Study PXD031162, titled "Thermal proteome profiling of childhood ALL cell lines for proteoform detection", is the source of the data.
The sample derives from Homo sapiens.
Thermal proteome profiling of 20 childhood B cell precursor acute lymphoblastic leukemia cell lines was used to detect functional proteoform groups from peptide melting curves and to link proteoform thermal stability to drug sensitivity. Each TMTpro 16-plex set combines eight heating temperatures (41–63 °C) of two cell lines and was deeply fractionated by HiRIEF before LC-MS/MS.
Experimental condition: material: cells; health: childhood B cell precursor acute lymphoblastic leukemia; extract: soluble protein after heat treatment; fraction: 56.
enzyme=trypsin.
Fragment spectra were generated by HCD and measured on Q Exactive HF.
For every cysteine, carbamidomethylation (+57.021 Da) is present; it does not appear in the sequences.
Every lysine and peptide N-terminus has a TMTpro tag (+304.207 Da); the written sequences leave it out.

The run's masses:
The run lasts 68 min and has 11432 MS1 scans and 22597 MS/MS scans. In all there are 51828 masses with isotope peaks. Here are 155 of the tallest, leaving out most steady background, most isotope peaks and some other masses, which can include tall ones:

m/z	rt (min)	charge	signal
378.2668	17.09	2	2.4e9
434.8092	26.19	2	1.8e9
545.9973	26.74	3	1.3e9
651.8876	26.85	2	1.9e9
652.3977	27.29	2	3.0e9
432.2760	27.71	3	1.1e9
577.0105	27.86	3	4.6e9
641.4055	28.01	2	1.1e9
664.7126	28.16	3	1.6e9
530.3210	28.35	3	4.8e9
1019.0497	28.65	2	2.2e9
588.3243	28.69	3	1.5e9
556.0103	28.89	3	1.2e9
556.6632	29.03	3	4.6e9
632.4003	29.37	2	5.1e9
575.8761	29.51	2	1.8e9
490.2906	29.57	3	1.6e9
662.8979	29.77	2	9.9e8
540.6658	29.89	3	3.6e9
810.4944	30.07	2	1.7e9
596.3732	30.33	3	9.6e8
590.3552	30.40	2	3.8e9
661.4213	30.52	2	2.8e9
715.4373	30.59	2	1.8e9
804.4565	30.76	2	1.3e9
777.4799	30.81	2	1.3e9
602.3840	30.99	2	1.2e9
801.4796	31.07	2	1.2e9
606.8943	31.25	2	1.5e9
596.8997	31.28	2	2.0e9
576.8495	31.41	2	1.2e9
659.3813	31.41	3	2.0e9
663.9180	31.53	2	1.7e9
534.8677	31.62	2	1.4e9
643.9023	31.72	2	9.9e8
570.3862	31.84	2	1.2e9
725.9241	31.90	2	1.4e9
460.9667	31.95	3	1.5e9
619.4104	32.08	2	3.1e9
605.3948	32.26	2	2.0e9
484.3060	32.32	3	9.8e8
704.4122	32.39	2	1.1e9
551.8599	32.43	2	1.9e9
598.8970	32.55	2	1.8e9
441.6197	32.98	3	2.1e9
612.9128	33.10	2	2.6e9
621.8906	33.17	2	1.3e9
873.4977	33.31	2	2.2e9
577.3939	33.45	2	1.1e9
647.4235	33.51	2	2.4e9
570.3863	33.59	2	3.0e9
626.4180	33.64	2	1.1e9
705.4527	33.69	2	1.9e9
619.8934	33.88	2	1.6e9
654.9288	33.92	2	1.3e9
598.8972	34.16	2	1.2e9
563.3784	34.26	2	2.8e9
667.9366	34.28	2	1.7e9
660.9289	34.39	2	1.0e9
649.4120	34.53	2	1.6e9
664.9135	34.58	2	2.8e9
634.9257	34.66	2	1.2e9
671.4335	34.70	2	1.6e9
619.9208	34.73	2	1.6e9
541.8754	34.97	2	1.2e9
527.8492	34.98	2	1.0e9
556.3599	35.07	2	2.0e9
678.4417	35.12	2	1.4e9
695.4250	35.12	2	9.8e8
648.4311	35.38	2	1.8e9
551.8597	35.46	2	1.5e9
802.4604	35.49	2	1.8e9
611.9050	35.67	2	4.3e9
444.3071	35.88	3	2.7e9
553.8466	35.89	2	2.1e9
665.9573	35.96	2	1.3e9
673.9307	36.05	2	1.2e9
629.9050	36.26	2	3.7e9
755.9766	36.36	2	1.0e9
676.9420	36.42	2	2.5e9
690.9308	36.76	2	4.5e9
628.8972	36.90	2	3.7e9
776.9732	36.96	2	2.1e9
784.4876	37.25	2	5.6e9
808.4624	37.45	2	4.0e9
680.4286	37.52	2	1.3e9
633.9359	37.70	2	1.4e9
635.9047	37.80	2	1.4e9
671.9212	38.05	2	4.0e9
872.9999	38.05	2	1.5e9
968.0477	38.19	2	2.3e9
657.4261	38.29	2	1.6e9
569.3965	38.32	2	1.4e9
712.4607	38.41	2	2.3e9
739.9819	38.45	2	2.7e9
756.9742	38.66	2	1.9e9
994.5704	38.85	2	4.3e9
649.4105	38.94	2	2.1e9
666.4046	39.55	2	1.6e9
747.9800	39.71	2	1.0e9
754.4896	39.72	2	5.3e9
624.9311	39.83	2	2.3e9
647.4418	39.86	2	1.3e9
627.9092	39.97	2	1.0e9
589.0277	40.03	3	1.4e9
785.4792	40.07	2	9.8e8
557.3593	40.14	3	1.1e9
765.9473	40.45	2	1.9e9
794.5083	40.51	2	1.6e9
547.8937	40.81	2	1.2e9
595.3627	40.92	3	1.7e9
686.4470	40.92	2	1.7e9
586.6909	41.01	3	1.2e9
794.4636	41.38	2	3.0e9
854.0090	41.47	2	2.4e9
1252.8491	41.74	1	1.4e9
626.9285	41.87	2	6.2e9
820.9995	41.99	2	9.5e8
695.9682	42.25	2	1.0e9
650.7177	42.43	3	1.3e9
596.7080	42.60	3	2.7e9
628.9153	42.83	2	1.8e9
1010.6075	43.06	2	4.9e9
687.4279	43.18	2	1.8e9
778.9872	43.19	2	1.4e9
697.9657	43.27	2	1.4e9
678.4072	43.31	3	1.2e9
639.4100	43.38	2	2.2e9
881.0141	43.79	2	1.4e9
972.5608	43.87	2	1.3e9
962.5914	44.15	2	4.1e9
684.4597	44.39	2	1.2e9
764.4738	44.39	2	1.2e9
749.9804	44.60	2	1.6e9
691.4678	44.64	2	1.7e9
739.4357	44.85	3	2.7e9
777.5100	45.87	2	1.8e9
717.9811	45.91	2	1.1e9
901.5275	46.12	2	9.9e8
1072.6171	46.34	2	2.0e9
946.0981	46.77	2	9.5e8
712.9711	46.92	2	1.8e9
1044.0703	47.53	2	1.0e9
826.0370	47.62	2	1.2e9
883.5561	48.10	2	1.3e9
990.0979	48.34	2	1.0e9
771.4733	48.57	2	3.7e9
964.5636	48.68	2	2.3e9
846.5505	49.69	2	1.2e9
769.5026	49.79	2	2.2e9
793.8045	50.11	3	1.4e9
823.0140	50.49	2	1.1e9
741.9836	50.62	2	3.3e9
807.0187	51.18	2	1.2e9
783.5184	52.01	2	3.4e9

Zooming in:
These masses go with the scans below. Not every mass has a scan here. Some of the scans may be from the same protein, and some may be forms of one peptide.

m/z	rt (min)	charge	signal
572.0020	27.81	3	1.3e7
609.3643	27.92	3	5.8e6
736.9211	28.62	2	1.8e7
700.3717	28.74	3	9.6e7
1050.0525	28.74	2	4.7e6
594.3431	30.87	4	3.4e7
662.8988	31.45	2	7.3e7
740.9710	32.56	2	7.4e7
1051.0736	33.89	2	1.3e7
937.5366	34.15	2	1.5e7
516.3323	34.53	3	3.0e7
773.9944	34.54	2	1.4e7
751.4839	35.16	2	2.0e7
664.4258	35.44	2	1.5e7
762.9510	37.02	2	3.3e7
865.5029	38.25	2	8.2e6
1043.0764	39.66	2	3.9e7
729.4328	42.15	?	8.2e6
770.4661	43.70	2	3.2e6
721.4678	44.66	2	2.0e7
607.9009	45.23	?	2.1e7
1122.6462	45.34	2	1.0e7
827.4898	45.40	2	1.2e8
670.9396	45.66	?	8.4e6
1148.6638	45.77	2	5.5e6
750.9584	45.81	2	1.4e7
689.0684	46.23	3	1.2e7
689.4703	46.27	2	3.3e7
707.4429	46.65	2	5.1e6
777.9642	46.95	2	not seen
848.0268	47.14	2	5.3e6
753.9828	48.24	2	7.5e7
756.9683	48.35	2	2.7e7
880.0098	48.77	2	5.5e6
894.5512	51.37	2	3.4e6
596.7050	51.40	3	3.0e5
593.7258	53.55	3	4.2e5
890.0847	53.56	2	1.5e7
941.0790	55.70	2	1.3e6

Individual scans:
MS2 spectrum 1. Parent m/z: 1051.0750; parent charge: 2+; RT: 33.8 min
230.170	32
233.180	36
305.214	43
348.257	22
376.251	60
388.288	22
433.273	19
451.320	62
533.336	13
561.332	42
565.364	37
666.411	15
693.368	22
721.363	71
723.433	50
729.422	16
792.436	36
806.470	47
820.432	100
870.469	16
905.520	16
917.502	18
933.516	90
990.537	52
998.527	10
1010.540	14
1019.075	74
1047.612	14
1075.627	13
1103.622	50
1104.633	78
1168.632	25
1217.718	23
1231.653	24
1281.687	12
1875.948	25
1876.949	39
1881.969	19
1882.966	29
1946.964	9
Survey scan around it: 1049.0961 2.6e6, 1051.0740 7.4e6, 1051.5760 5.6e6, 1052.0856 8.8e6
Peptide candidates:
1. AGQCVIGLQM(ox)GTNK (confident, 99%)
What each peak is: 820.432 is b5 | 933.516 is b6 | 1104.633 is y8-CH4SO | 1019.075 is p-CH4SO++ | 721.363 is b4 | 451.320 is y1 | 376.251 is b1 | 990.537 is b7 | 723.433 is y4 | 1103.622 is b8 | 806.470 is y5-CH4SO | 305.214 is whole tag | 561.332 is b3 | 565.364 is y2 | 792.436 is a5 | 1168.632 is y8 | 1217.718 is y9-CH4SO | 348.257 is a1 | 693.368 is a4 | 433.273 is b2 | 905.520 is a6 | 870.469 is y5 | 666.411 is y3 | 1047.612 is y7-CH4SO | 1075.627 is a8 | 533.336 is a3 | 998.527 is y6

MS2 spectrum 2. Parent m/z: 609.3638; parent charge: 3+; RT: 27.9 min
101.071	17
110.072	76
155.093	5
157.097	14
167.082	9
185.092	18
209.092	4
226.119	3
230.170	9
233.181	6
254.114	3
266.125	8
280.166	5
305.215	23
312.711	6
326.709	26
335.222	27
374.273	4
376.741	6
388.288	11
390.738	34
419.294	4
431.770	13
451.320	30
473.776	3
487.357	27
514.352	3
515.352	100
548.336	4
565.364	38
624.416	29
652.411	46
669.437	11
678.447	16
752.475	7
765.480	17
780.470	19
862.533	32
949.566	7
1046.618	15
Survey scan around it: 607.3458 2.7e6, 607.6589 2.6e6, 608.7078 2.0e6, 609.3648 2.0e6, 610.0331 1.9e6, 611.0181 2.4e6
Peptide candidates:
1. PLHQPSPSLNK (confident, 99%)
What each peak is: 515.352 is b2 | 110.072 is imm. H | 652.411 is b3 | 565.364 is y2 | 390.738 is b4++ | 862.533 is y5 | 451.320 is y1 | 624.416 is a3 | 487.357 is a2 | 326.709 is b3++ | 305.215 is whole tag | 780.470 is b4 | 185.092 is internal PS | 101.071 is imm. Q | 765.480 is y4 | 678.447 is y3 | 1046.618 is y7 | 157.097 is internal PS-CO | 431.770 is y5++ | 167.082 is internal PS-H2O | 266.125 is internal HQ | 949.566 is y6 | 752.475 is a4 | 548.336 is y2-NH3 | 374.273 is a1 | 473.776 is b6-H2O++ | 226.119 is internal QP

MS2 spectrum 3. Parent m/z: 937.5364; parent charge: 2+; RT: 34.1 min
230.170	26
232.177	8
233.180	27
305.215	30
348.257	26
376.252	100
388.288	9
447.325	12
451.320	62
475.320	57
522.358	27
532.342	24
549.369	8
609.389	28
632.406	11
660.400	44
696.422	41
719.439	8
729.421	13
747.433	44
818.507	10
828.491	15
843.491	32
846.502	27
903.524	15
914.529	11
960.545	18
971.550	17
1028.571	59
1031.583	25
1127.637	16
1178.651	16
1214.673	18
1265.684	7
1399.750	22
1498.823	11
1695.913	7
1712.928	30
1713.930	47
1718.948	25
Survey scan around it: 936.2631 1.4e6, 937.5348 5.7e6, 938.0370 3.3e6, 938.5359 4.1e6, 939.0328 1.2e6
Peptide candidates:
1. AVGQSVGGAFSSAK (confident, 99%)
What each peak is: 376.252 is b1 | 451.320 is y1 | 1028.571 is y8 | 475.320 is b2 | 747.433 is b5 | 660.400 is b4 | 696.422 is y4 | 843.491 is y5 | 305.215 is whole tag | 609.389 is y3 | 522.358 is y2 | 846.502 is b6 | 348.257 is a1 | 1031.583 is b9 | 532.342 is b3 | 1399.750 is y12 | 960.545 is b8 | 1214.673 is y10 | 971.550 is y7 | 1178.651 is b10 | 1127.637 is y9 | 903.524 is b7 | 828.491 is b6-H2O | 729.421 is b5-H2O | 447.325 is a2 | 1498.823 is y13 | 632.406 is a4 | 914.529 is y6 | 818.507 is a6 | 719.439 is a5 | 1265.684 is b11

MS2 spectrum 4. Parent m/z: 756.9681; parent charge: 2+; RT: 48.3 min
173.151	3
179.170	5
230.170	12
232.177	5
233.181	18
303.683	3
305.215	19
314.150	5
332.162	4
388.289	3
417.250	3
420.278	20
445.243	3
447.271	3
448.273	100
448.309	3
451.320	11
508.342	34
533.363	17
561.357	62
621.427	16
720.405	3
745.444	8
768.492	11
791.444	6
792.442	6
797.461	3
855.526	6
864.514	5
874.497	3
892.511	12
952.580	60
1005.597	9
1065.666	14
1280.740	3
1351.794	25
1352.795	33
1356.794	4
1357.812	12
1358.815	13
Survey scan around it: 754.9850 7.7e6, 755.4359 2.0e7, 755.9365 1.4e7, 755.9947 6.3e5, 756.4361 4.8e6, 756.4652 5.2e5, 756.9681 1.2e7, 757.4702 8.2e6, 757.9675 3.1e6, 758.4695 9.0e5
Peptide candidates:
1. E(me)LPSFLGK (fairly confident, 90%)
What each peak is: 448.273 is b1 | 561.357 is b2 | 952.580 is y6 | 508.342 is y2 | 420.278 is a1 | 305.215 is whole tag | 533.363 is a2 | 621.427 is y3 | 1065.666 is y7 | 892.511 is b5 | 768.492 is y4 | 451.320 is y1 | 1005.597 is b6 | 745.444 is b4 | 855.526 is y5 | 864.514 is a5 | 314.150 is internal PSF-H2O | 332.162 is internal PSF | 445.243 is internal LPSF | 874.497 is b5-H2O

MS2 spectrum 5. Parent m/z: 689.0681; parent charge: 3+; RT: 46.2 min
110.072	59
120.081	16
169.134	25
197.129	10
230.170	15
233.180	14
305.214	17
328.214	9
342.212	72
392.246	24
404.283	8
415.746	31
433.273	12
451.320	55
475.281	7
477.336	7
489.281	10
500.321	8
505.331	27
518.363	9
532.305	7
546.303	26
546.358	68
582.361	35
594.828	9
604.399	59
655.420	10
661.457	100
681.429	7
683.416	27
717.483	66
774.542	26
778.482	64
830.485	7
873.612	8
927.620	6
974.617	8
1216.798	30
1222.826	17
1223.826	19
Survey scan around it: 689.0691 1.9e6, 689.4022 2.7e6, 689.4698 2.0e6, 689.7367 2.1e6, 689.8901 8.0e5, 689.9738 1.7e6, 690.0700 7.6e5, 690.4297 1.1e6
Peptide candidates:
1. AGLHFFNPVPVMK (confident, 99%)
What each peak is: 342.212 is b4++ | 546.358 is b3 | 778.482 is y4 | 110.072 is imm. H | 451.320 is y1 | 582.361 is y2 | 415.746 is b5++ | 683.416 is b4 | 546.303 is b7++ | 169.134 is internal PV-CO | 305.214 is whole tag | 120.081 is imm. F | 433.273 is b2 | 197.129 is internal PV | 489.281 is b6++ | 655.420 is a4 | 594.828 is b8++ | 518.363 is a3 | 681.429 is y3 | 830.485 is b5

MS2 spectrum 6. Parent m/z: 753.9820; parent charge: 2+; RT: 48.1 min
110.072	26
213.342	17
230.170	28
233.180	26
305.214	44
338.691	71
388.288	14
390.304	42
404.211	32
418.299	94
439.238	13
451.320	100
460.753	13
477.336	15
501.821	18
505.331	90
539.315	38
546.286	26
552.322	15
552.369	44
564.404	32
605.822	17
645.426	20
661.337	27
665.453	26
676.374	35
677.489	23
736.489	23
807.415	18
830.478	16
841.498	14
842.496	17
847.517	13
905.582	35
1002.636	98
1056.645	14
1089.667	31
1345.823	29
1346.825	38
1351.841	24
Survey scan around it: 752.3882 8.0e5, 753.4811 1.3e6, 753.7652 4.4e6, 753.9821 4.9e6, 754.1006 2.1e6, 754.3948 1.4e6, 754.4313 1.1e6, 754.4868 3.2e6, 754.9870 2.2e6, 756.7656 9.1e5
Peptide candidates:
1. LSPPMLLK (confident, 99%)
What each peak is: 451.320 is y1 | 1002.636 is y6 | 418.299 is b1 | 505.331 is b2 | 305.214 is whole tag | 390.304 is a1 | 905.582 is y5 | 564.404 is y2 | 1089.667 is y7 | 677.489 is y3 | 501.821 is y6++ | 830.478 is b5 | 477.336 is a2 | 552.322 is internal PPMLL | 1056.645 is b7 | 439.238 is internal PPML

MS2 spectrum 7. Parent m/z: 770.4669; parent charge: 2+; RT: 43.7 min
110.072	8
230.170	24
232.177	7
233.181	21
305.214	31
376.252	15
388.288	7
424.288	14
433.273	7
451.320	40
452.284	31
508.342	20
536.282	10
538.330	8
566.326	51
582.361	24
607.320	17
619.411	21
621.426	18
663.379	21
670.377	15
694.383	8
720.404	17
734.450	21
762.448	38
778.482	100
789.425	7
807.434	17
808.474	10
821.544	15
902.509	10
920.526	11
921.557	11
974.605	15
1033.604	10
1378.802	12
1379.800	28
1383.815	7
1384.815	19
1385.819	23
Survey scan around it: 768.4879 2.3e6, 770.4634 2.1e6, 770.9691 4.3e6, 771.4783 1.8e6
Relative to scan 5, this peptide measures about 525.26 Da lighter. Recurring here: that scan's y1, y2 and y4.
Peptide candidates:
1. FNPVPVMK (confident, 99%)
What each peak is: 778.482 is y4 | 566.326 is b2 | 451.320 is y1 | 762.448 is b4 | 452.284 is b1 | 305.214 is whole tag | 582.361 is y2 | 734.450 is a4 | 663.379 is b3 | 974.605 is y6 | 424.288 is a1 | 538.330 is a2

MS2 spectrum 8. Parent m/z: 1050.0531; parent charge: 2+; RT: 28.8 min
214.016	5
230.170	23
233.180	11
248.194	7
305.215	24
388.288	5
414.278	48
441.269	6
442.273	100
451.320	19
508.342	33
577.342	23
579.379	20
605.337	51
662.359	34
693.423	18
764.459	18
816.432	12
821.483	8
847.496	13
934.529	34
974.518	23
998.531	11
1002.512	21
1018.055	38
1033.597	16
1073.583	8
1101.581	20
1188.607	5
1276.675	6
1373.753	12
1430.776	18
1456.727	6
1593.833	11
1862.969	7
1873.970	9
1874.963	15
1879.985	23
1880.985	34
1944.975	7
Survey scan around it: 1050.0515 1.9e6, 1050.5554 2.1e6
Peptide candidates:
1. HYGPGWVSM(ox)ANAGK (confident, 99%)
What each peak is: 442.273 is b1 | 605.337 is b2 | 414.278 is a1 | 1018.055 is p-CH4SO++ | 662.359 is b3 | 934.529 is y7-CH4SO | 508.342 is y2 | 305.215 is whole tag | 577.342 is a2 | 974.518 is a6 | 1002.512 is b6 | 579.379 is y3 | 1101.581 is b7 | 451.320 is y1 | 1430.776 is y12-CH4SO | 764.459 is y5 | 693.423 is y4 | 1033.597 is y8-CH4SO | 847.496 is y6-CH4SO | 1373.753 is y11-CH4SO | 816.432 is b5 | 998.531 is y7 | 1593.833 is y13-CH4SO | 1073.583 is a7 | 1456.727 is b11-CH4SO | 1188.607 is b8

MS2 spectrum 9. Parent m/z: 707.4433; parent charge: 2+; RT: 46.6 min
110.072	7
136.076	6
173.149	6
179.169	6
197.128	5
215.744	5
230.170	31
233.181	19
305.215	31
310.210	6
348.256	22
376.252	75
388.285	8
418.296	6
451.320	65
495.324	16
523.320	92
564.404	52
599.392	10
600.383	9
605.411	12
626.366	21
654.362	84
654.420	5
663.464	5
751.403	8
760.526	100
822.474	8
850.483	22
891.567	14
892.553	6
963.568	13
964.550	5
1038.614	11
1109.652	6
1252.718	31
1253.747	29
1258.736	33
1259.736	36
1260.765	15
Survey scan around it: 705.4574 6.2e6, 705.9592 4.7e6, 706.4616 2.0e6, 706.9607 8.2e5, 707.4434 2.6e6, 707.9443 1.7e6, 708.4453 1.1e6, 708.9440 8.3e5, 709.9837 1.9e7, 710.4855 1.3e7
Peptide candidates:
1. AFMPVLK (confident, 99%)
What each peak is: 760.526 is y4 | 523.320 is b2 | 654.362 is b3 | 376.252 is b1 | 451.320 is y1 | 564.404 is y2 | 305.215 is whole tag | 348.256 is a1 | 850.483 is b5 | 626.366 is a3 | 495.324 is a2 | 891.567 is y5 | 963.568 is b6 | 310.210 is internal PVL | 197.128 is internal PV

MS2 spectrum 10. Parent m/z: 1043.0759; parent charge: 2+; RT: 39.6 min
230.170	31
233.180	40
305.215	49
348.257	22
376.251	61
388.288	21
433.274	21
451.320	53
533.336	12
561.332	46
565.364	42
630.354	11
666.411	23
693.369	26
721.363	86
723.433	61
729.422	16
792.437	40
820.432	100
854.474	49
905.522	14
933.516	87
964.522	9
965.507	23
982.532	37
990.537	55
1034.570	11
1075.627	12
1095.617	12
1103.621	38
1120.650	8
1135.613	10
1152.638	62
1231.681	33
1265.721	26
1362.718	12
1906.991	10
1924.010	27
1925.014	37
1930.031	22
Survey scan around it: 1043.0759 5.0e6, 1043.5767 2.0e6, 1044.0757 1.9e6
Relative to scan 1, the neutral mass is about 16.00 Da lighter. Shared peaks include scan 1's b5, b6, b7, b8, y1, y2, y3 and y4. Shifted by that mass: scan 1's y5 to 854.474, y6 to 982.532, y8 to 1152.638.
Peptide candidates:
1. AGQCVIGLQMGTNK (confident, 99%)
What each peak is: 820.432 is b5 | 933.516 is b6 | 721.363 is b4 | 1152.638 is y8 | 723.433 is y4 | 376.251 is b1 | 990.537 is b7 | 451.320 is y1 | 305.215 is whole tag | 854.474 is y5 | 561.332 is b3 | 565.364 is y2 | 792.437 is a5 | 1103.621 is b8 | 982.532 is y6 | 1231.681 is b9 | 1265.721 is y9 | 693.369 is a4 | 965.507 is y6-NH3 | 666.411 is y3 | 348.257 is a1 | 433.274 is b2 | 905.522 is a6 | 1075.627 is a8 | 533.336 is a3 | 1362.718 is b10 | 1095.617 is y7 | 1034.570 is p-NH3++ | 1135.613 is y8-NH3 | 964.522 is y6-H2O

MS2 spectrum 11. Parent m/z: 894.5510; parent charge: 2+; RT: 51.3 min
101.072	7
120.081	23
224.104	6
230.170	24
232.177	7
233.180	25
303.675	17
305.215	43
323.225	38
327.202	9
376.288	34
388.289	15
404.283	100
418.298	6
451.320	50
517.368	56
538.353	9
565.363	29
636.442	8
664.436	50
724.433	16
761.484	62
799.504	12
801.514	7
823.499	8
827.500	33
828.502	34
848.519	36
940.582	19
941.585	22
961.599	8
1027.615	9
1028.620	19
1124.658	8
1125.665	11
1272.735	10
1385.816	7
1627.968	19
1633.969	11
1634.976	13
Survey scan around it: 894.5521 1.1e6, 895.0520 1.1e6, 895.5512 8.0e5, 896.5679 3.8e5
Peptide candidates:
1. VLFYISPVNK (confident, 99%)
What each peak is: 404.283 is b1 | 761.484 is y4 | 517.368 is b2 | 664.436 is b3 | 451.320 is y1 | 305.215 is whole tag | 848.519 is y5 | 376.288 is a1 | 828.502 is b4 iso1 | 827.500 is b4 | 565.363 is y2 | 120.081 is imm. F | 941.585 is b5 iso1 | 940.582 is b5 | 799.504 is a4 | 1125.665 is b7 iso1 | 1027.615 is b6 | 961.599 is y6 | 1124.658 is b7 | 636.442 is a3

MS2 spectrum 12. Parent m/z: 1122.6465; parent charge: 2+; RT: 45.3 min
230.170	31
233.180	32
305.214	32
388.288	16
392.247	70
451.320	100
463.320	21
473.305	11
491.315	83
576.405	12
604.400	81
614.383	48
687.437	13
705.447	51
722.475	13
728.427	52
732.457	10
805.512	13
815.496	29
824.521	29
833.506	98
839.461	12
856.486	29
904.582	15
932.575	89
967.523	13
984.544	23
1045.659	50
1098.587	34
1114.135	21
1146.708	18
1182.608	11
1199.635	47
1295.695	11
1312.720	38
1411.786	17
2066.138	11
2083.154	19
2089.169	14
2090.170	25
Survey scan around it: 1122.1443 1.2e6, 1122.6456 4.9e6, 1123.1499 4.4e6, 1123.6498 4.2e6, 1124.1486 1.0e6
Peptide candidates:
1. SVLTQVLTNQQNYK (confident, 99%)
What each peak is: 451.320 is y1 | 833.506 is b5 | 932.575 is b6 | 491.315 is b2 | 604.400 is b3 | 392.247 is b1 | 728.427 is y3 | 705.447 is b4 | 1045.659 is b7 | 614.383 is y2 | 1199.635 is y7 | 1312.720 is y8 | 1098.587 is y6 | 305.214 is whole tag | 856.486 is y4 | 815.496 is b5-H2O | 984.544 is y5 | 463.320 is a2 | 1114.135 is p-NH3++ | 1146.708 is b8 | 1411.786 is y9 | 904.582 is a6 | 805.512 is a5 | 967.523 is y5-NH3 | 687.437 is b4-H2O | 576.405 is a3 | 839.461 is y4-NH3 | 473.305 is b2-H2O | 1182.608 is y7-NH3 | 1295.695 is y8-NH3

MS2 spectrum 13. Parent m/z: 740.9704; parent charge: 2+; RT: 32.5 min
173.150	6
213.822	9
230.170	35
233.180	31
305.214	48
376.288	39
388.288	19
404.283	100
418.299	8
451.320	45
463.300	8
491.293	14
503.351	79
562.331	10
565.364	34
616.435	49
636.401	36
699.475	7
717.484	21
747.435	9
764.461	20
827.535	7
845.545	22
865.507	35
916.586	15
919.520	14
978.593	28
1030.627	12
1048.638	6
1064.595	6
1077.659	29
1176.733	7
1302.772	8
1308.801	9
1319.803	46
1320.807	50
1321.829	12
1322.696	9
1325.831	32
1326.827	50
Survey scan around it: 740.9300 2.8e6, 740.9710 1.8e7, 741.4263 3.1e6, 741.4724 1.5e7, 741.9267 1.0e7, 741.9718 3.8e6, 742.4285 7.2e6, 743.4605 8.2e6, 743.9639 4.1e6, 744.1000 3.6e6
Peptide candidates:
1. VVLTQANK (confident, 99%)
What each peak is: 404.283 is b1 | 503.351 is b2 | 616.435 is b3 | 305.214 is whole tag | 451.320 is y1 | 376.288 is a1 | 636.401 is y3 | 865.507 is y5 | 565.364 is y2 | 1077.659 is y7 | 978.593 is y6 | 845.545 is b5 | 717.484 is b4 | 764.461 is y4 | 916.586 is b6 | 1030.627 is b7 | 747.435 is y4-NH3 | 699.475 is b4-H2O | 827.535 is b5-H2O

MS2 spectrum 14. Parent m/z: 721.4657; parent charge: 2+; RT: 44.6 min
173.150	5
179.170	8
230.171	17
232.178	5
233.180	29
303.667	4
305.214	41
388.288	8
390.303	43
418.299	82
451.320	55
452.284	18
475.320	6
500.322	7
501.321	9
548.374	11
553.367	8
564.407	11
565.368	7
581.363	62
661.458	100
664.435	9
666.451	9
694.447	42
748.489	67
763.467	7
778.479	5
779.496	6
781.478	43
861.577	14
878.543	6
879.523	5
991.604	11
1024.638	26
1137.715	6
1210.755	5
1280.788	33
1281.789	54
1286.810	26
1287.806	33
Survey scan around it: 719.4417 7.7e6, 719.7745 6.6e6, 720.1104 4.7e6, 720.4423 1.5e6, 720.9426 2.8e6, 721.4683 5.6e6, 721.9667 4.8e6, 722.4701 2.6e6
Peptide candidates:
1. IYISPLK (fairly confident, 95%)
What each peak is: 661.458 is y3 | 418.299 is b1 | 748.489 is y4 | 581.363 is b2 | 451.320 is y1 | 781.478 is b4 | 390.303 is a1 | 694.447 is b3 | 305.214 is whole tag | 1024.638 is y6 | 861.577 is y5 | 564.407 is y2 | 666.451 is a3 | 553.367 is a2 | 763.467 is b4-H2O

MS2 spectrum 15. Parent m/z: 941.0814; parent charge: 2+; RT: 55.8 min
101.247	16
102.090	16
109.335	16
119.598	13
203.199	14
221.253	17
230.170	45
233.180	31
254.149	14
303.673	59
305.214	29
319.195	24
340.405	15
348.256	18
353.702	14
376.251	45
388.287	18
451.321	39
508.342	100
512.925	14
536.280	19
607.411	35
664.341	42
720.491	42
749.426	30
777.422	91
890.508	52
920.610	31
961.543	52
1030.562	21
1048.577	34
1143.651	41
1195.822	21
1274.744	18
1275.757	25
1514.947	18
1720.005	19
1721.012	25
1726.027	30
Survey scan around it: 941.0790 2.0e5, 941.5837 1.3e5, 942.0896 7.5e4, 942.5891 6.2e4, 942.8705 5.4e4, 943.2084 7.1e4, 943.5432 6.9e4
Peptide candidates:
1. ACQIIASILVGK (confident, 99%)
What each peak is: 508.342 is y2 | 777.422 is b4 | 961.543 is b6 | 890.508 is b5 | 376.251 is b1 | 720.491 is y4 | 664.341 is b3 | 1143.651 is b8-H2O | 451.321 is y1 | 607.411 is y3 | 1048.577 is b7 | 920.610 is y6 | 749.426 is a4 | 305.214 is whole tag | 1275.757 is b9 iso1 | 1030.562 is b7-H2O | 536.280 is b2 | 348.256 is a1 | 1274.744 is b9

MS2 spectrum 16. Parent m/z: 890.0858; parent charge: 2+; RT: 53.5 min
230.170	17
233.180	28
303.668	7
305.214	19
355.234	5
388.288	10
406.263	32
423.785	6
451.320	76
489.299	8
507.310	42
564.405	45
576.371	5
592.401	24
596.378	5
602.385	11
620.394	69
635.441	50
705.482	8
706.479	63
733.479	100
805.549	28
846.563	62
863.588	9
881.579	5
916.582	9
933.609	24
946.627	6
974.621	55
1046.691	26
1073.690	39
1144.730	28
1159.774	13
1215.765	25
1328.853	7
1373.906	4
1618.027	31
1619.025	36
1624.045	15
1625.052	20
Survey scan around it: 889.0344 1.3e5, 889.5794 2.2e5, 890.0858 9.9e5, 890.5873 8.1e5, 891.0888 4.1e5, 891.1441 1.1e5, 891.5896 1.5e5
Peptide candidates:
1. TTILLQVAALK (confident, 99%)
What each peak is: 733.479 is b4 | 451.320 is y1 | 620.394 is b3 | 706.479 is y4 | 846.563 is b5 | 974.621 is b6 | 635.441 is y3 | 564.405 is y2 | 507.310 is b2 | 1073.690 is b7 | 406.263 is b1 | 1144.730 is b8 | 805.549 is y5 | 1046.691 is y7 | 1215.765 is b9 | 933.609 is y6 | 592.401 is a3 | 305.214 is whole tag | 1159.774 is y8 | 602.385 is b3-H2O | 916.582 is y6-NH3 | 489.299 is b2-H2O | 705.482 is a4 | 1328.853 is b10 | 946.627 is a6 | 881.579 is p-NH3++ | 355.234 is internal LLQ | 1373.906 is y10

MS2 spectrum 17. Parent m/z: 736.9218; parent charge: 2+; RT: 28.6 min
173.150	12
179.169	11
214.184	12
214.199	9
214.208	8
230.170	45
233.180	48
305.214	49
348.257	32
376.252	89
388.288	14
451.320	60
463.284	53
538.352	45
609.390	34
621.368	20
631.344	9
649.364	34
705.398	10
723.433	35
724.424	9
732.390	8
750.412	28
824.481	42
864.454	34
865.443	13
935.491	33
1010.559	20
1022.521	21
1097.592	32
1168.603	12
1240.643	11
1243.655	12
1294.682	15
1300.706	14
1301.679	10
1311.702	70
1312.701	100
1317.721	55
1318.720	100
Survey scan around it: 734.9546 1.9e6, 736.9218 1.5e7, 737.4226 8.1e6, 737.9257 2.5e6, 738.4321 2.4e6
Peptide candidates:
1. ASWTNASK (confident, 99%)
What each peak is: 376.252 is b1 | 451.320 is y1 | 463.284 is b2 | 305.214 is whole tag | 538.352 is y2 | 824.481 is y5 | 723.433 is y4 | 649.364 is b3 | 609.390 is y3 | 864.454 is b5 | 935.491 is b6 | 1097.592 is y7 | 348.257 is a1 | 750.412 is b4 | 1022.521 is b7 | 621.368 is a3 | 1010.559 is y6

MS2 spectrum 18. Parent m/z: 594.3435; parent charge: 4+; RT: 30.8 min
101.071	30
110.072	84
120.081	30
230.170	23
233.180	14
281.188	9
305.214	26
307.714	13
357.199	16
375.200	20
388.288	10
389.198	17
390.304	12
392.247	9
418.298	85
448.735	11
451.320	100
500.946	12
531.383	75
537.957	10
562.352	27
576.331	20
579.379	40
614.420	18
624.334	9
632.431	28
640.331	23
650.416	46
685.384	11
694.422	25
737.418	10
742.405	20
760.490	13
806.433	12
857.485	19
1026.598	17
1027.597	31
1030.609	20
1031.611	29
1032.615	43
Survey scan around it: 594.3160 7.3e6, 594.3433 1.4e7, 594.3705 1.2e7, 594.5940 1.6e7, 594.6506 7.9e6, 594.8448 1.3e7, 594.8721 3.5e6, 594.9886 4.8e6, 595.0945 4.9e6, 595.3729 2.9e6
Peptide candidates:
1. LITQTFSHHNQLAQK (confident, 99%)
What each peak is: 451.320 is y1 | 418.298 is b1 | 110.072 is imm. H | 531.383 is b2 | 650.416 is y3 | 579.379 is y2 | 101.071 is imm. Q | 120.081 is imm. F | 632.431 is b3 | 562.352 is y2-NH3 | 305.214 is whole tag | 742.405 is b10++ | 614.420 is b3-H2O | 760.490 is b4 | 806.433 is b11++ | 390.304 is a1 | 685.384 is b9++ | 537.957 is b11+++

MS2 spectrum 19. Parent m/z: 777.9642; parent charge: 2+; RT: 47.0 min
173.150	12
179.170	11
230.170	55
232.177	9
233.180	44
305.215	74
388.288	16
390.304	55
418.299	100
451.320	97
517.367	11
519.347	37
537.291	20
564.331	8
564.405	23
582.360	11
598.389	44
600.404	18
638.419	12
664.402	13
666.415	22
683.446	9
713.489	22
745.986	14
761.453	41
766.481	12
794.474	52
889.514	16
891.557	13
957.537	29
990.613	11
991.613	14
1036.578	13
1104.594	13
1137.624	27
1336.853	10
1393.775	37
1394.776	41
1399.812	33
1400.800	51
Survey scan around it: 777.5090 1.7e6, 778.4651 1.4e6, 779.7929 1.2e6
Peptide candidates:
1. ITFQYFK (confident, 99%)
What each peak is: 418.299 is b1 | 451.320 is y1 | 305.215 is whole tag | 390.304 is a1 | 794.474 is b4 | 598.389 is y2 | 761.453 is y3 | 519.347 is b2 | 957.537 is b5 | 1137.624 is y6 | 666.415 is b3 | 889.514 is y4 | 1036.578 is y5 | 766.481 is a4 | 638.419 is a3

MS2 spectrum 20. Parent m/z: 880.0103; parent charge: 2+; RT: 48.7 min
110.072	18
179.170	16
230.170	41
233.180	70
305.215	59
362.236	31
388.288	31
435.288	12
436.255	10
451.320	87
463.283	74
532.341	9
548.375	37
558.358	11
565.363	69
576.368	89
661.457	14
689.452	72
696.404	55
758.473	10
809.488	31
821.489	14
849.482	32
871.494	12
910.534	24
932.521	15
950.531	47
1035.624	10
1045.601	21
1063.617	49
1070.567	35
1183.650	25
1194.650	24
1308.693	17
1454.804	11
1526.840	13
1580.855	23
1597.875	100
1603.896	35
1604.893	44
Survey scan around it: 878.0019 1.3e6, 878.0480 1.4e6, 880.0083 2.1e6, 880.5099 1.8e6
Peptide candidates:
1. GTILCTLMNK (confident, 99%)
What each peak is: 576.368 is b3 | 451.320 is y1 | 463.283 is b2 | 689.452 is b4 | 565.363 is y2 | 305.215 is whole tag | 696.404 is y3 | 1063.617 is b7 | 950.531 is b6 | 548.375 is a3 | 1070.567 is y6 | 849.482 is b5 | 809.488 is y4 | 362.236 is b1 | 1183.650 is y7 | 1194.650 is b8 | 910.534 is y5 | 1045.601 is b7-H2O | 1308.693 is b9 | 932.521 is b6-H2O | 661.457 is a4 | 821.489 is a5 | 435.288 is a2 | 871.494 is p-NH3++ | 558.358 is b3-H2O | 1035.624 is a7

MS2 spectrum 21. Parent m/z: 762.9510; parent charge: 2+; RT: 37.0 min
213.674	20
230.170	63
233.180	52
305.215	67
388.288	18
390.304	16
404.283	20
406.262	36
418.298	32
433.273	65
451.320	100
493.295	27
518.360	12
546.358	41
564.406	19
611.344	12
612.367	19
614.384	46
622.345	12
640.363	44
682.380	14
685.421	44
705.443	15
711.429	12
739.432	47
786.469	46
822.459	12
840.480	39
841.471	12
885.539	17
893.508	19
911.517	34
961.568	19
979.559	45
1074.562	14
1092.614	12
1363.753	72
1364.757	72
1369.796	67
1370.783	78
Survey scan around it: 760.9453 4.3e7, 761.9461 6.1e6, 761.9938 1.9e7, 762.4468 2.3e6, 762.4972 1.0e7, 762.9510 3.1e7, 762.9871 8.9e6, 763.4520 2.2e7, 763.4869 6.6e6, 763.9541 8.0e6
Peptide candidates:
1. TSFVTAYK (confident, 99%)
What each peak is: 451.320 is y1 | 305.215 is whole tag | 739.432 is b4 | 614.384 is y2 | 786.469 is y4 | 685.421 is y3 | 640.363 is b3 | 840.480 is b5 | 406.262 is b1 | 911.517 is b6 | 493.295 is b2 | 893.508 is b6-H2O | 612.367 is a3 | 885.539 is y5

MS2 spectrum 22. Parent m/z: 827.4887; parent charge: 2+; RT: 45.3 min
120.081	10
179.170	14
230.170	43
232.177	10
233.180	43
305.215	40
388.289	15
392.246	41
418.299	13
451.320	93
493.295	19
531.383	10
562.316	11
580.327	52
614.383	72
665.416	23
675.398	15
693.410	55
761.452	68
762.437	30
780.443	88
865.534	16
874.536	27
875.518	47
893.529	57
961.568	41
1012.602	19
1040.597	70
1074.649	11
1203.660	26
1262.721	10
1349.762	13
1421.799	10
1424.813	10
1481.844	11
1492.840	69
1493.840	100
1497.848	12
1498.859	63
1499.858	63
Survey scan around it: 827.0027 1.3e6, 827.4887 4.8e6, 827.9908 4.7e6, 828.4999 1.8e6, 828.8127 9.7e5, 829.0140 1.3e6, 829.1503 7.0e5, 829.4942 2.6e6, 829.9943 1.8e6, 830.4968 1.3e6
Peptide candidates:
1. STSLSLFYK (confident, 99%)
What each peak is: 451.320 is y1 | 780.443 is b5 | 614.383 is y2 | 1040.597 is b7 | 761.452 is y3 | 893.529 is b6 | 693.410 is b4 | 580.327 is b3 | 875.518 is b6-H2O | 961.568 is y5 | 392.246 is b1 | 305.215 is whole tag | 762.437 is b5-H2O | 874.536 is y4 | 1203.660 is b8 | 665.416 is a4 | 493.295 is b2 | 1012.602 is a7 | 865.534 is a6 | 675.398 is b4-H2O | 562.316 is b3-H2O | 1074.649 is y6 | 1262.721 is y8 | 120.081 is imm. F

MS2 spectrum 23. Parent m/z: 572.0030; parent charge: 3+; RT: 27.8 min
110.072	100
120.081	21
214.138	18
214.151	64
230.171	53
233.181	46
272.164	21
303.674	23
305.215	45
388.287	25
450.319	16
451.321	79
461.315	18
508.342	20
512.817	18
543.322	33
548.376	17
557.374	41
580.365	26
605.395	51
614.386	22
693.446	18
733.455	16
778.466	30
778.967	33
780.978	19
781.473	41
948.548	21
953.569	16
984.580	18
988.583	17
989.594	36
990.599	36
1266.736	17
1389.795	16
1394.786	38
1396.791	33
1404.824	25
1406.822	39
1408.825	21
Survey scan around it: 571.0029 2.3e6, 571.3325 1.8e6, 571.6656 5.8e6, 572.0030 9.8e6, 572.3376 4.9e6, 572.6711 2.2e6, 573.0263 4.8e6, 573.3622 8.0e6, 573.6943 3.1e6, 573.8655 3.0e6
Peptide candidates: unknown

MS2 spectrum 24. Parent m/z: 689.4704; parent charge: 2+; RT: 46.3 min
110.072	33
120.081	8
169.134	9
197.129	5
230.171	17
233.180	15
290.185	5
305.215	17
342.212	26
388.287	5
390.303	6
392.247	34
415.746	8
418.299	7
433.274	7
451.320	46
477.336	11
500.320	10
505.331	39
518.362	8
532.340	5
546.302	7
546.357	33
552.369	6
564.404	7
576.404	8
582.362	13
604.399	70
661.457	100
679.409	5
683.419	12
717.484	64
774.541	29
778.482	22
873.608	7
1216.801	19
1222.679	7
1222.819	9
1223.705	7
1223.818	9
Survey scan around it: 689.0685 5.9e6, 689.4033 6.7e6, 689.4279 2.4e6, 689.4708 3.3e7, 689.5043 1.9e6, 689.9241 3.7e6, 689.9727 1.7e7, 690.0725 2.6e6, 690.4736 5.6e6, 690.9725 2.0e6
Peptide candidates:
1. SIVLPLK (confident, 99%)
What each peak is: 661.457 is y3 | 604.399 is b3 | 717.484 is b4 | 451.320 is y1 | 505.331 is b2 | 392.247 is b1 | 774.541 is y4 | 305.215 is whole tag | 477.336 is a2 | 576.404 is a3 | 873.608 is y5 | 564.404 is y2

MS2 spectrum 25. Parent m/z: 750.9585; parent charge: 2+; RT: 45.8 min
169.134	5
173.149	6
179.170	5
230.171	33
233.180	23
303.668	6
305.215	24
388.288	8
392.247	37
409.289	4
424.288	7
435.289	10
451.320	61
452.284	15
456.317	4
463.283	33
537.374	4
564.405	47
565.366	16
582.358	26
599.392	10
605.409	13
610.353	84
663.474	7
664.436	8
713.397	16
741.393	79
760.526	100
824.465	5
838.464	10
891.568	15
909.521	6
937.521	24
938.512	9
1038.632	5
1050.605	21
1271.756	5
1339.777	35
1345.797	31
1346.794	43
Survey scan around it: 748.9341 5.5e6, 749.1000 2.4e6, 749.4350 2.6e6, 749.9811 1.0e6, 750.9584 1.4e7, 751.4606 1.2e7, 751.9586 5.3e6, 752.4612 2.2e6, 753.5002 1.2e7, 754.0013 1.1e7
Against scan 9, this peptide measures about 87.03 Da heavier. Shared peaks include scan 9's y1, y2, y4 and y5. Moved by the same mass: scan 9's b1 to 463.283 (b2 here), b2 to 610.353 (b3 here), b3 to 741.393 (b4 here), b5 to 937.521 (b6 here), b6 to 1050.605 (b7 here).
Peptide candidates:
1. SAFMPVLK (confident, 99%)
What each peak is: 760.526 is y4 | 610.353 is b3 | 741.393 is b4 | 451.320 is y1 | 564.405 is y2 | 392.247 is b1 | 463.283 is b2 | 582.358 is a3 | 305.215 is whole tag | 937.521 is b6 | 1050.605 is b7 | 713.397 is a4 | 891.568 is y5 | 435.289 is a2 | 663.474 is y3 | 909.521 is a6 | 1038.632 is y6

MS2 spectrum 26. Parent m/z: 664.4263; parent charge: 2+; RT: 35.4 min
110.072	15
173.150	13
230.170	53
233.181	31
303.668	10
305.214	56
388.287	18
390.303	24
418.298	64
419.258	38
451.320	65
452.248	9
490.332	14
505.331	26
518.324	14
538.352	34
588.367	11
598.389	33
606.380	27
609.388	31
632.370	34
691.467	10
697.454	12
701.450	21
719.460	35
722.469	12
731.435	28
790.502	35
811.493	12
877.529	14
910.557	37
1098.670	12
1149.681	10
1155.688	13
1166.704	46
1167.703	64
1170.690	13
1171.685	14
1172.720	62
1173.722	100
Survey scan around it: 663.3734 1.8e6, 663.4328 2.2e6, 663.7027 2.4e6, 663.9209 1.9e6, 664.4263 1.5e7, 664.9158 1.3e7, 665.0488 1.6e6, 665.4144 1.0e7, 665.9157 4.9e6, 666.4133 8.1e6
Peptide candidates:
1. LSTLASK (confident, 99%)
What each peak is: 451.320 is y1 | 418.298 is b1 | 305.214 is whole tag | 910.557 is y6 | 790.502 is b5 | 719.460 is b4 | 538.352 is y2 | 609.388 is y3 | 606.380 is b3 | 505.331 is b2 | 390.303 is a1 | 701.450 is b4-H2O | 877.529 is b6 | 722.469 is y4 | 588.367 is b3-H2O | 691.467 is a4

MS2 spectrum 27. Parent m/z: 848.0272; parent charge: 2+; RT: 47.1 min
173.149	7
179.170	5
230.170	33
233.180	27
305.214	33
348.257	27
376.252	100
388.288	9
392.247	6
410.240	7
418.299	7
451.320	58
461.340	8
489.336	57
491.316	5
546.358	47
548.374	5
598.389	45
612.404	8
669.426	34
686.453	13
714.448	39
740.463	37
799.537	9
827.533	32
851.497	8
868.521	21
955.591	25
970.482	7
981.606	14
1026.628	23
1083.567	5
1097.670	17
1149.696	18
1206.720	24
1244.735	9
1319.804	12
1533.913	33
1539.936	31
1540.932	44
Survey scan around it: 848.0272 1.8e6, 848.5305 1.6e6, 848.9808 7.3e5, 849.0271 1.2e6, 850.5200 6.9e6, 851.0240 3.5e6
Peptide candidates:
1. ALGPALQAAFK (confident, 99%)
What each peak is: 376.252 is b1 | 451.320 is y1 | 489.336 is b2 | 546.358 is b3 | 598.389 is y2 | 714.448 is b5 | 740.463 is y4 | 669.426 is y3 | 305.214 is whole tag | 827.533 is b6 | 348.257 is a1 | 955.591 is b7 | 1206.720 is y9 | 1026.628 is b8 | 868.521 is y5 | 1149.696 is y8 | 1097.670 is b9 | 981.606 is y6 | 686.453 is a5 | 1319.804 is y10 | 799.537 is a6 | 1244.735 is b10 | 851.497 is y5-NH3 | 461.340 is a2 | 410.240 is internal PALQ

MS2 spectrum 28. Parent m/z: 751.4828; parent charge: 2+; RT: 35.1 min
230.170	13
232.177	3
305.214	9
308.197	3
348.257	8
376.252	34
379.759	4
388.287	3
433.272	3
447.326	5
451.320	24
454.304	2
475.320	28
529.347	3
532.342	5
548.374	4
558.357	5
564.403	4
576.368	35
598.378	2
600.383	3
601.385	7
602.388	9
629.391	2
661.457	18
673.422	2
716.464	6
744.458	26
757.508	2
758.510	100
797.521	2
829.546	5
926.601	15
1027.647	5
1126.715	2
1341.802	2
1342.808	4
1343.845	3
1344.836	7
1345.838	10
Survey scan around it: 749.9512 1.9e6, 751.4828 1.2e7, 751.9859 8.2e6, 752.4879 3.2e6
Peptide candidates:
1. AVTPAPPIK (confident, 99%)
What each peak is: 758.510 is y4 | 576.368 is b3 | 376.252 is b1 | 475.320 is b2 | 744.458 is b5 | 451.320 is y1 | 661.457 is y3 | 926.601 is y6 | 305.214 is whole tag | 348.257 is a1 | 716.464 is a5 | 447.326 is a2 | 1027.647 is y7 | 558.357 is b3-H2O | 829.546 is y5 | 379.759 is y4++ | 564.403 is y2 | 548.374 is a3 | 308.197 is internal PPI | 673.422 is b4 | 1126.715 is y8

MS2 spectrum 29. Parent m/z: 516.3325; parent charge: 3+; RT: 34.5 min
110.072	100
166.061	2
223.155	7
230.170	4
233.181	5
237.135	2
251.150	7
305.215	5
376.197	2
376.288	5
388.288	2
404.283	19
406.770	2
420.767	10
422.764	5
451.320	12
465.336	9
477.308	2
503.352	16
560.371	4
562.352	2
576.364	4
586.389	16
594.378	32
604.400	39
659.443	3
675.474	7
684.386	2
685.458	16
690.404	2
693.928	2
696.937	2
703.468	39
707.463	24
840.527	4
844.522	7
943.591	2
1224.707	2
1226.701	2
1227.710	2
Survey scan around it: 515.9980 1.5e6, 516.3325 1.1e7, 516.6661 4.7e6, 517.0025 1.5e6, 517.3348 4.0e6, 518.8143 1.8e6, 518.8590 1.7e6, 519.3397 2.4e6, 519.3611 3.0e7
Peptide candidates:
1. VVTVHLE(me)K (fairly confident, 90%)
What each peak is: 110.072 is imm. H | 604.400 is b3 | 703.468 is b4 | 594.378 is y2 | 707.463 is y3 | 404.283 is b1 | 503.352 is b2 | 586.389 is b3-H2O | 685.458 is b4-H2O | 451.320 is y1 | 420.767 is b5++ | 675.474 is a4 | 844.522 is y4 | 223.155 is internal HL-CO | 251.150 is internal HL | 305.215 is whole tag | 422.764 is y4++ | 376.288 is a1 | 576.364 is y2-H2O | 840.527 is b5 | 477.308 is b6++ | 943.591 is y5 | 237.135 is internal VH

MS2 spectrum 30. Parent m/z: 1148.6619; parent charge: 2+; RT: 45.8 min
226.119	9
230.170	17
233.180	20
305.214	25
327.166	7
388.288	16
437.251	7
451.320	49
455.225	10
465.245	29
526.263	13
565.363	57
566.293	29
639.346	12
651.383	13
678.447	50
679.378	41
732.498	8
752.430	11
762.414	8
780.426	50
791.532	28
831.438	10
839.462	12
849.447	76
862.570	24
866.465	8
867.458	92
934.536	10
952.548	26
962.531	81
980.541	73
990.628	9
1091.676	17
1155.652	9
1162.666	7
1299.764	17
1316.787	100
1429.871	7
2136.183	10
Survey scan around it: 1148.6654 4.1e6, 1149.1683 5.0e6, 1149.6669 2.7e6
Peptide candidates:
1. CTLTSIPQTQALLNK (confident, 99%)
What each peak is: 1316.787 is y9 | 867.458 is b5 | 962.531 is b6-H2O | 849.447 is b5-H2O | 980.541 is b6 | 565.363 is y2 | 780.426 is b4 | 678.447 is y3 | 451.320 is y1 | 679.378 is b3 | 566.293 is b2 | 465.245 is b1 | 791.532 is y4 | 952.548 is a6 | 305.214 is whole tag | 862.570 is y5 | 1299.764 is y9-NH3 | 1091.676 is y7 | 651.383 is a3 | 526.263 is internal PQTQA | 639.346 is internal PQTQAL | 839.462 is a5 | 752.430 is a4 | 455.225 is internal PQTQ | 990.628 is y6 | 226.119 is internal PQ | 762.414 is b4-H2O | 1429.871 is y10 | 327.166 is internal PQT | 437.251 is a1

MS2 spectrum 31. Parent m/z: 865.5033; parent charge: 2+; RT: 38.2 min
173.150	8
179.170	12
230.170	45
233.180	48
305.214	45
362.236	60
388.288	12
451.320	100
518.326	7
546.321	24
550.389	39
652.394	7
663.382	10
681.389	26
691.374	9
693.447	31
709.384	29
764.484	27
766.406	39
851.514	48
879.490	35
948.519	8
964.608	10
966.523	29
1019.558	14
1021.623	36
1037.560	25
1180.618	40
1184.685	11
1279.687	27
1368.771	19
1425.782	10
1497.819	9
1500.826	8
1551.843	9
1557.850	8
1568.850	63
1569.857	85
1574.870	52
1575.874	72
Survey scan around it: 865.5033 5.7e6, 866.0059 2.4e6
Peptide candidates:
1. GPSYGLSAE(me)VK (fairly confident, 90%)
What each peak is: 451.320 is y1 | 362.236 is b1 | 851.514 is y5 | 305.214 is whole tag | 1180.618 is b9 | 766.406 is b5 | 550.389 is y2 | 1021.623 is y7 | 879.490 is b6 | 693.447 is y3 | 966.523 is b7 | 709.384 is b4 | 764.484 is y4 | 1279.687 is b10 | 681.389 is a4 | 1037.560 is b8 | 546.321 is b3 | 1368.771 is y10 | 1019.558 is b8-H2O | 1184.685 is y8 | 964.608 is y6 | 691.374 is b4-H2O | 948.519 is b7-H2O | 518.326 is a3

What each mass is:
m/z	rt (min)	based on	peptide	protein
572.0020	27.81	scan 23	no label	-
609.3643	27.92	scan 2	PLHQPSPSLNK	HADH
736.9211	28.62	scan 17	ASWTNASK	USP9X (or a close relative)
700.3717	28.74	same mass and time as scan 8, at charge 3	HYGPGWVSM(ox)ANAGK	PPIB
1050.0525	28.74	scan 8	HYGPGWVSM(ox)ANAGK	PPIB
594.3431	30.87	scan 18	LITQTFSHHNQLAQK	NUDC
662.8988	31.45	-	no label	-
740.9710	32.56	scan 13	VVLTQANK	SEC31A
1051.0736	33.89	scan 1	AGQCVIGLQM(ox)GTNK	CNN2
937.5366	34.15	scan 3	AVGQSVGGAFSSAK	AVL9
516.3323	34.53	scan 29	VVTVHLE(me)K	NUDC
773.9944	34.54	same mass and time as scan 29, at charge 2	VVTVHLE(me)K	NUDC
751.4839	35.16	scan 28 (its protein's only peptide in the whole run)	AVTPAPPIK	NDUFA7 (rests on one peptide)
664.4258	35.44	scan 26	LSTLASK	CIP2A
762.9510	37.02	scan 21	TSFVTAYK	DOCK2
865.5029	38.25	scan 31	GPSYGLSAE(me)VK	CNN2 (or a close relative)
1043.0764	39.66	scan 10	AGQCVIGLQMGTNK	CNN2
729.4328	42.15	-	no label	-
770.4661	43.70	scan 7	FNPVPVMK	HADH
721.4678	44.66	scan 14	IYISPLK	RB1 (or a close relative)
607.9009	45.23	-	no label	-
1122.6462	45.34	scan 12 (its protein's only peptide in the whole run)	SVLTQVLTNQQNYK	UBR3 (rests on one peptide)
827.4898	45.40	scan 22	STSLSLFYK	RB1
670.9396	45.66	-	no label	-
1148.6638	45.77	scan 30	CTLTSIPQTQALLNK	SEC24A
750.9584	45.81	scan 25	SAFMPVLK	SEC31A
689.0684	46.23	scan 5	AGLHFFNPVPVMK	HADH
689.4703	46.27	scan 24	SIVLPLK	SEC31A
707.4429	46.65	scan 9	AFMPVLK	SEC31A
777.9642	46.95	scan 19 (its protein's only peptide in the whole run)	ITFQYFK	RCAN1 (rests on one peptide)
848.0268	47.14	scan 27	ALGPALQAAFK	SEC24A (or a close relative)
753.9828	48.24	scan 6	LSPPMLLK	RB1
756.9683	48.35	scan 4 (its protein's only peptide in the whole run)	E(me)LPSFLGK	S100A4 (rests on one peptide)
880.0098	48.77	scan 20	GTILCTLMNK	CNN2
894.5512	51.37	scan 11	VLFYISPVNK	AVL9
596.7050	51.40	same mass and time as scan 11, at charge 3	VLFYISPVNK	AVL9
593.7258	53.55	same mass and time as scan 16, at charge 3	TTILLQVAALK	DOCK2
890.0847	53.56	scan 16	TTILLQVAALK	DOCK2
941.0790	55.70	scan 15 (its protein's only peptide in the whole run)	ACQIIASILVGK	POLR3A (rests on one peptide)

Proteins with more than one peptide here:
- Scans 1, 10, 20 and 31: 3 peptides of Calponin-2 (CNN2, Q99439). These scans cover residues 9-19, 57-66 and 161-174 of its 309 residues. 1 of the peptides could also come from a close relative.
- Scans 2, 5 and 7: 3 peptides of Hydroxyacyl-coenzyme A dehydrogenase, mitochondrial (HADH, Q16836). These scans cover residues 167-179 and 285-295 of its 314 residues.
- Scans 3 and 11: 2 peptides of Late secretory pathway protein AVL9 homolog (AVL9, Q8NBF6). These scans cover residues 204-213 and 609-622 of its 648 residues.
- Scans 6, 14 and 22: 3 peptides of Retinoblastoma-associated protein (RB1, P06400). These scans cover residues 229-236, 644-652 and 804-810 of its 928 residues. 1 of the peptides could also come from a close relative.
- Scans 9, 13, 24 and 25: 4 peptides of Protein transport protein Sec31A (SEC31A, O94979). These scans cover residues 378-384 and 1202-1217 of its 1220 residues.
- Scans 16 and 21: 2 peptides of Dedicator of cytokinesis protein 2 (DOCK2, Q92608). These scans cover residues 787-797 and 1467-1474 of its 1830 residues.
- Scans 18 and 29: 2 peptides of Nuclear migration protein nudC (NUDC, Q9Y266). These scans cover residues 54-68 and 240-247 of its 331 residues.
- Scans 27 and 30: 2 peptides of Protein transport protein Sec24A (SEC24A, O95486). These scans cover residues 388-402 and 615-625 of its 1093 residues. 1 of the peptides could also come from a close relative.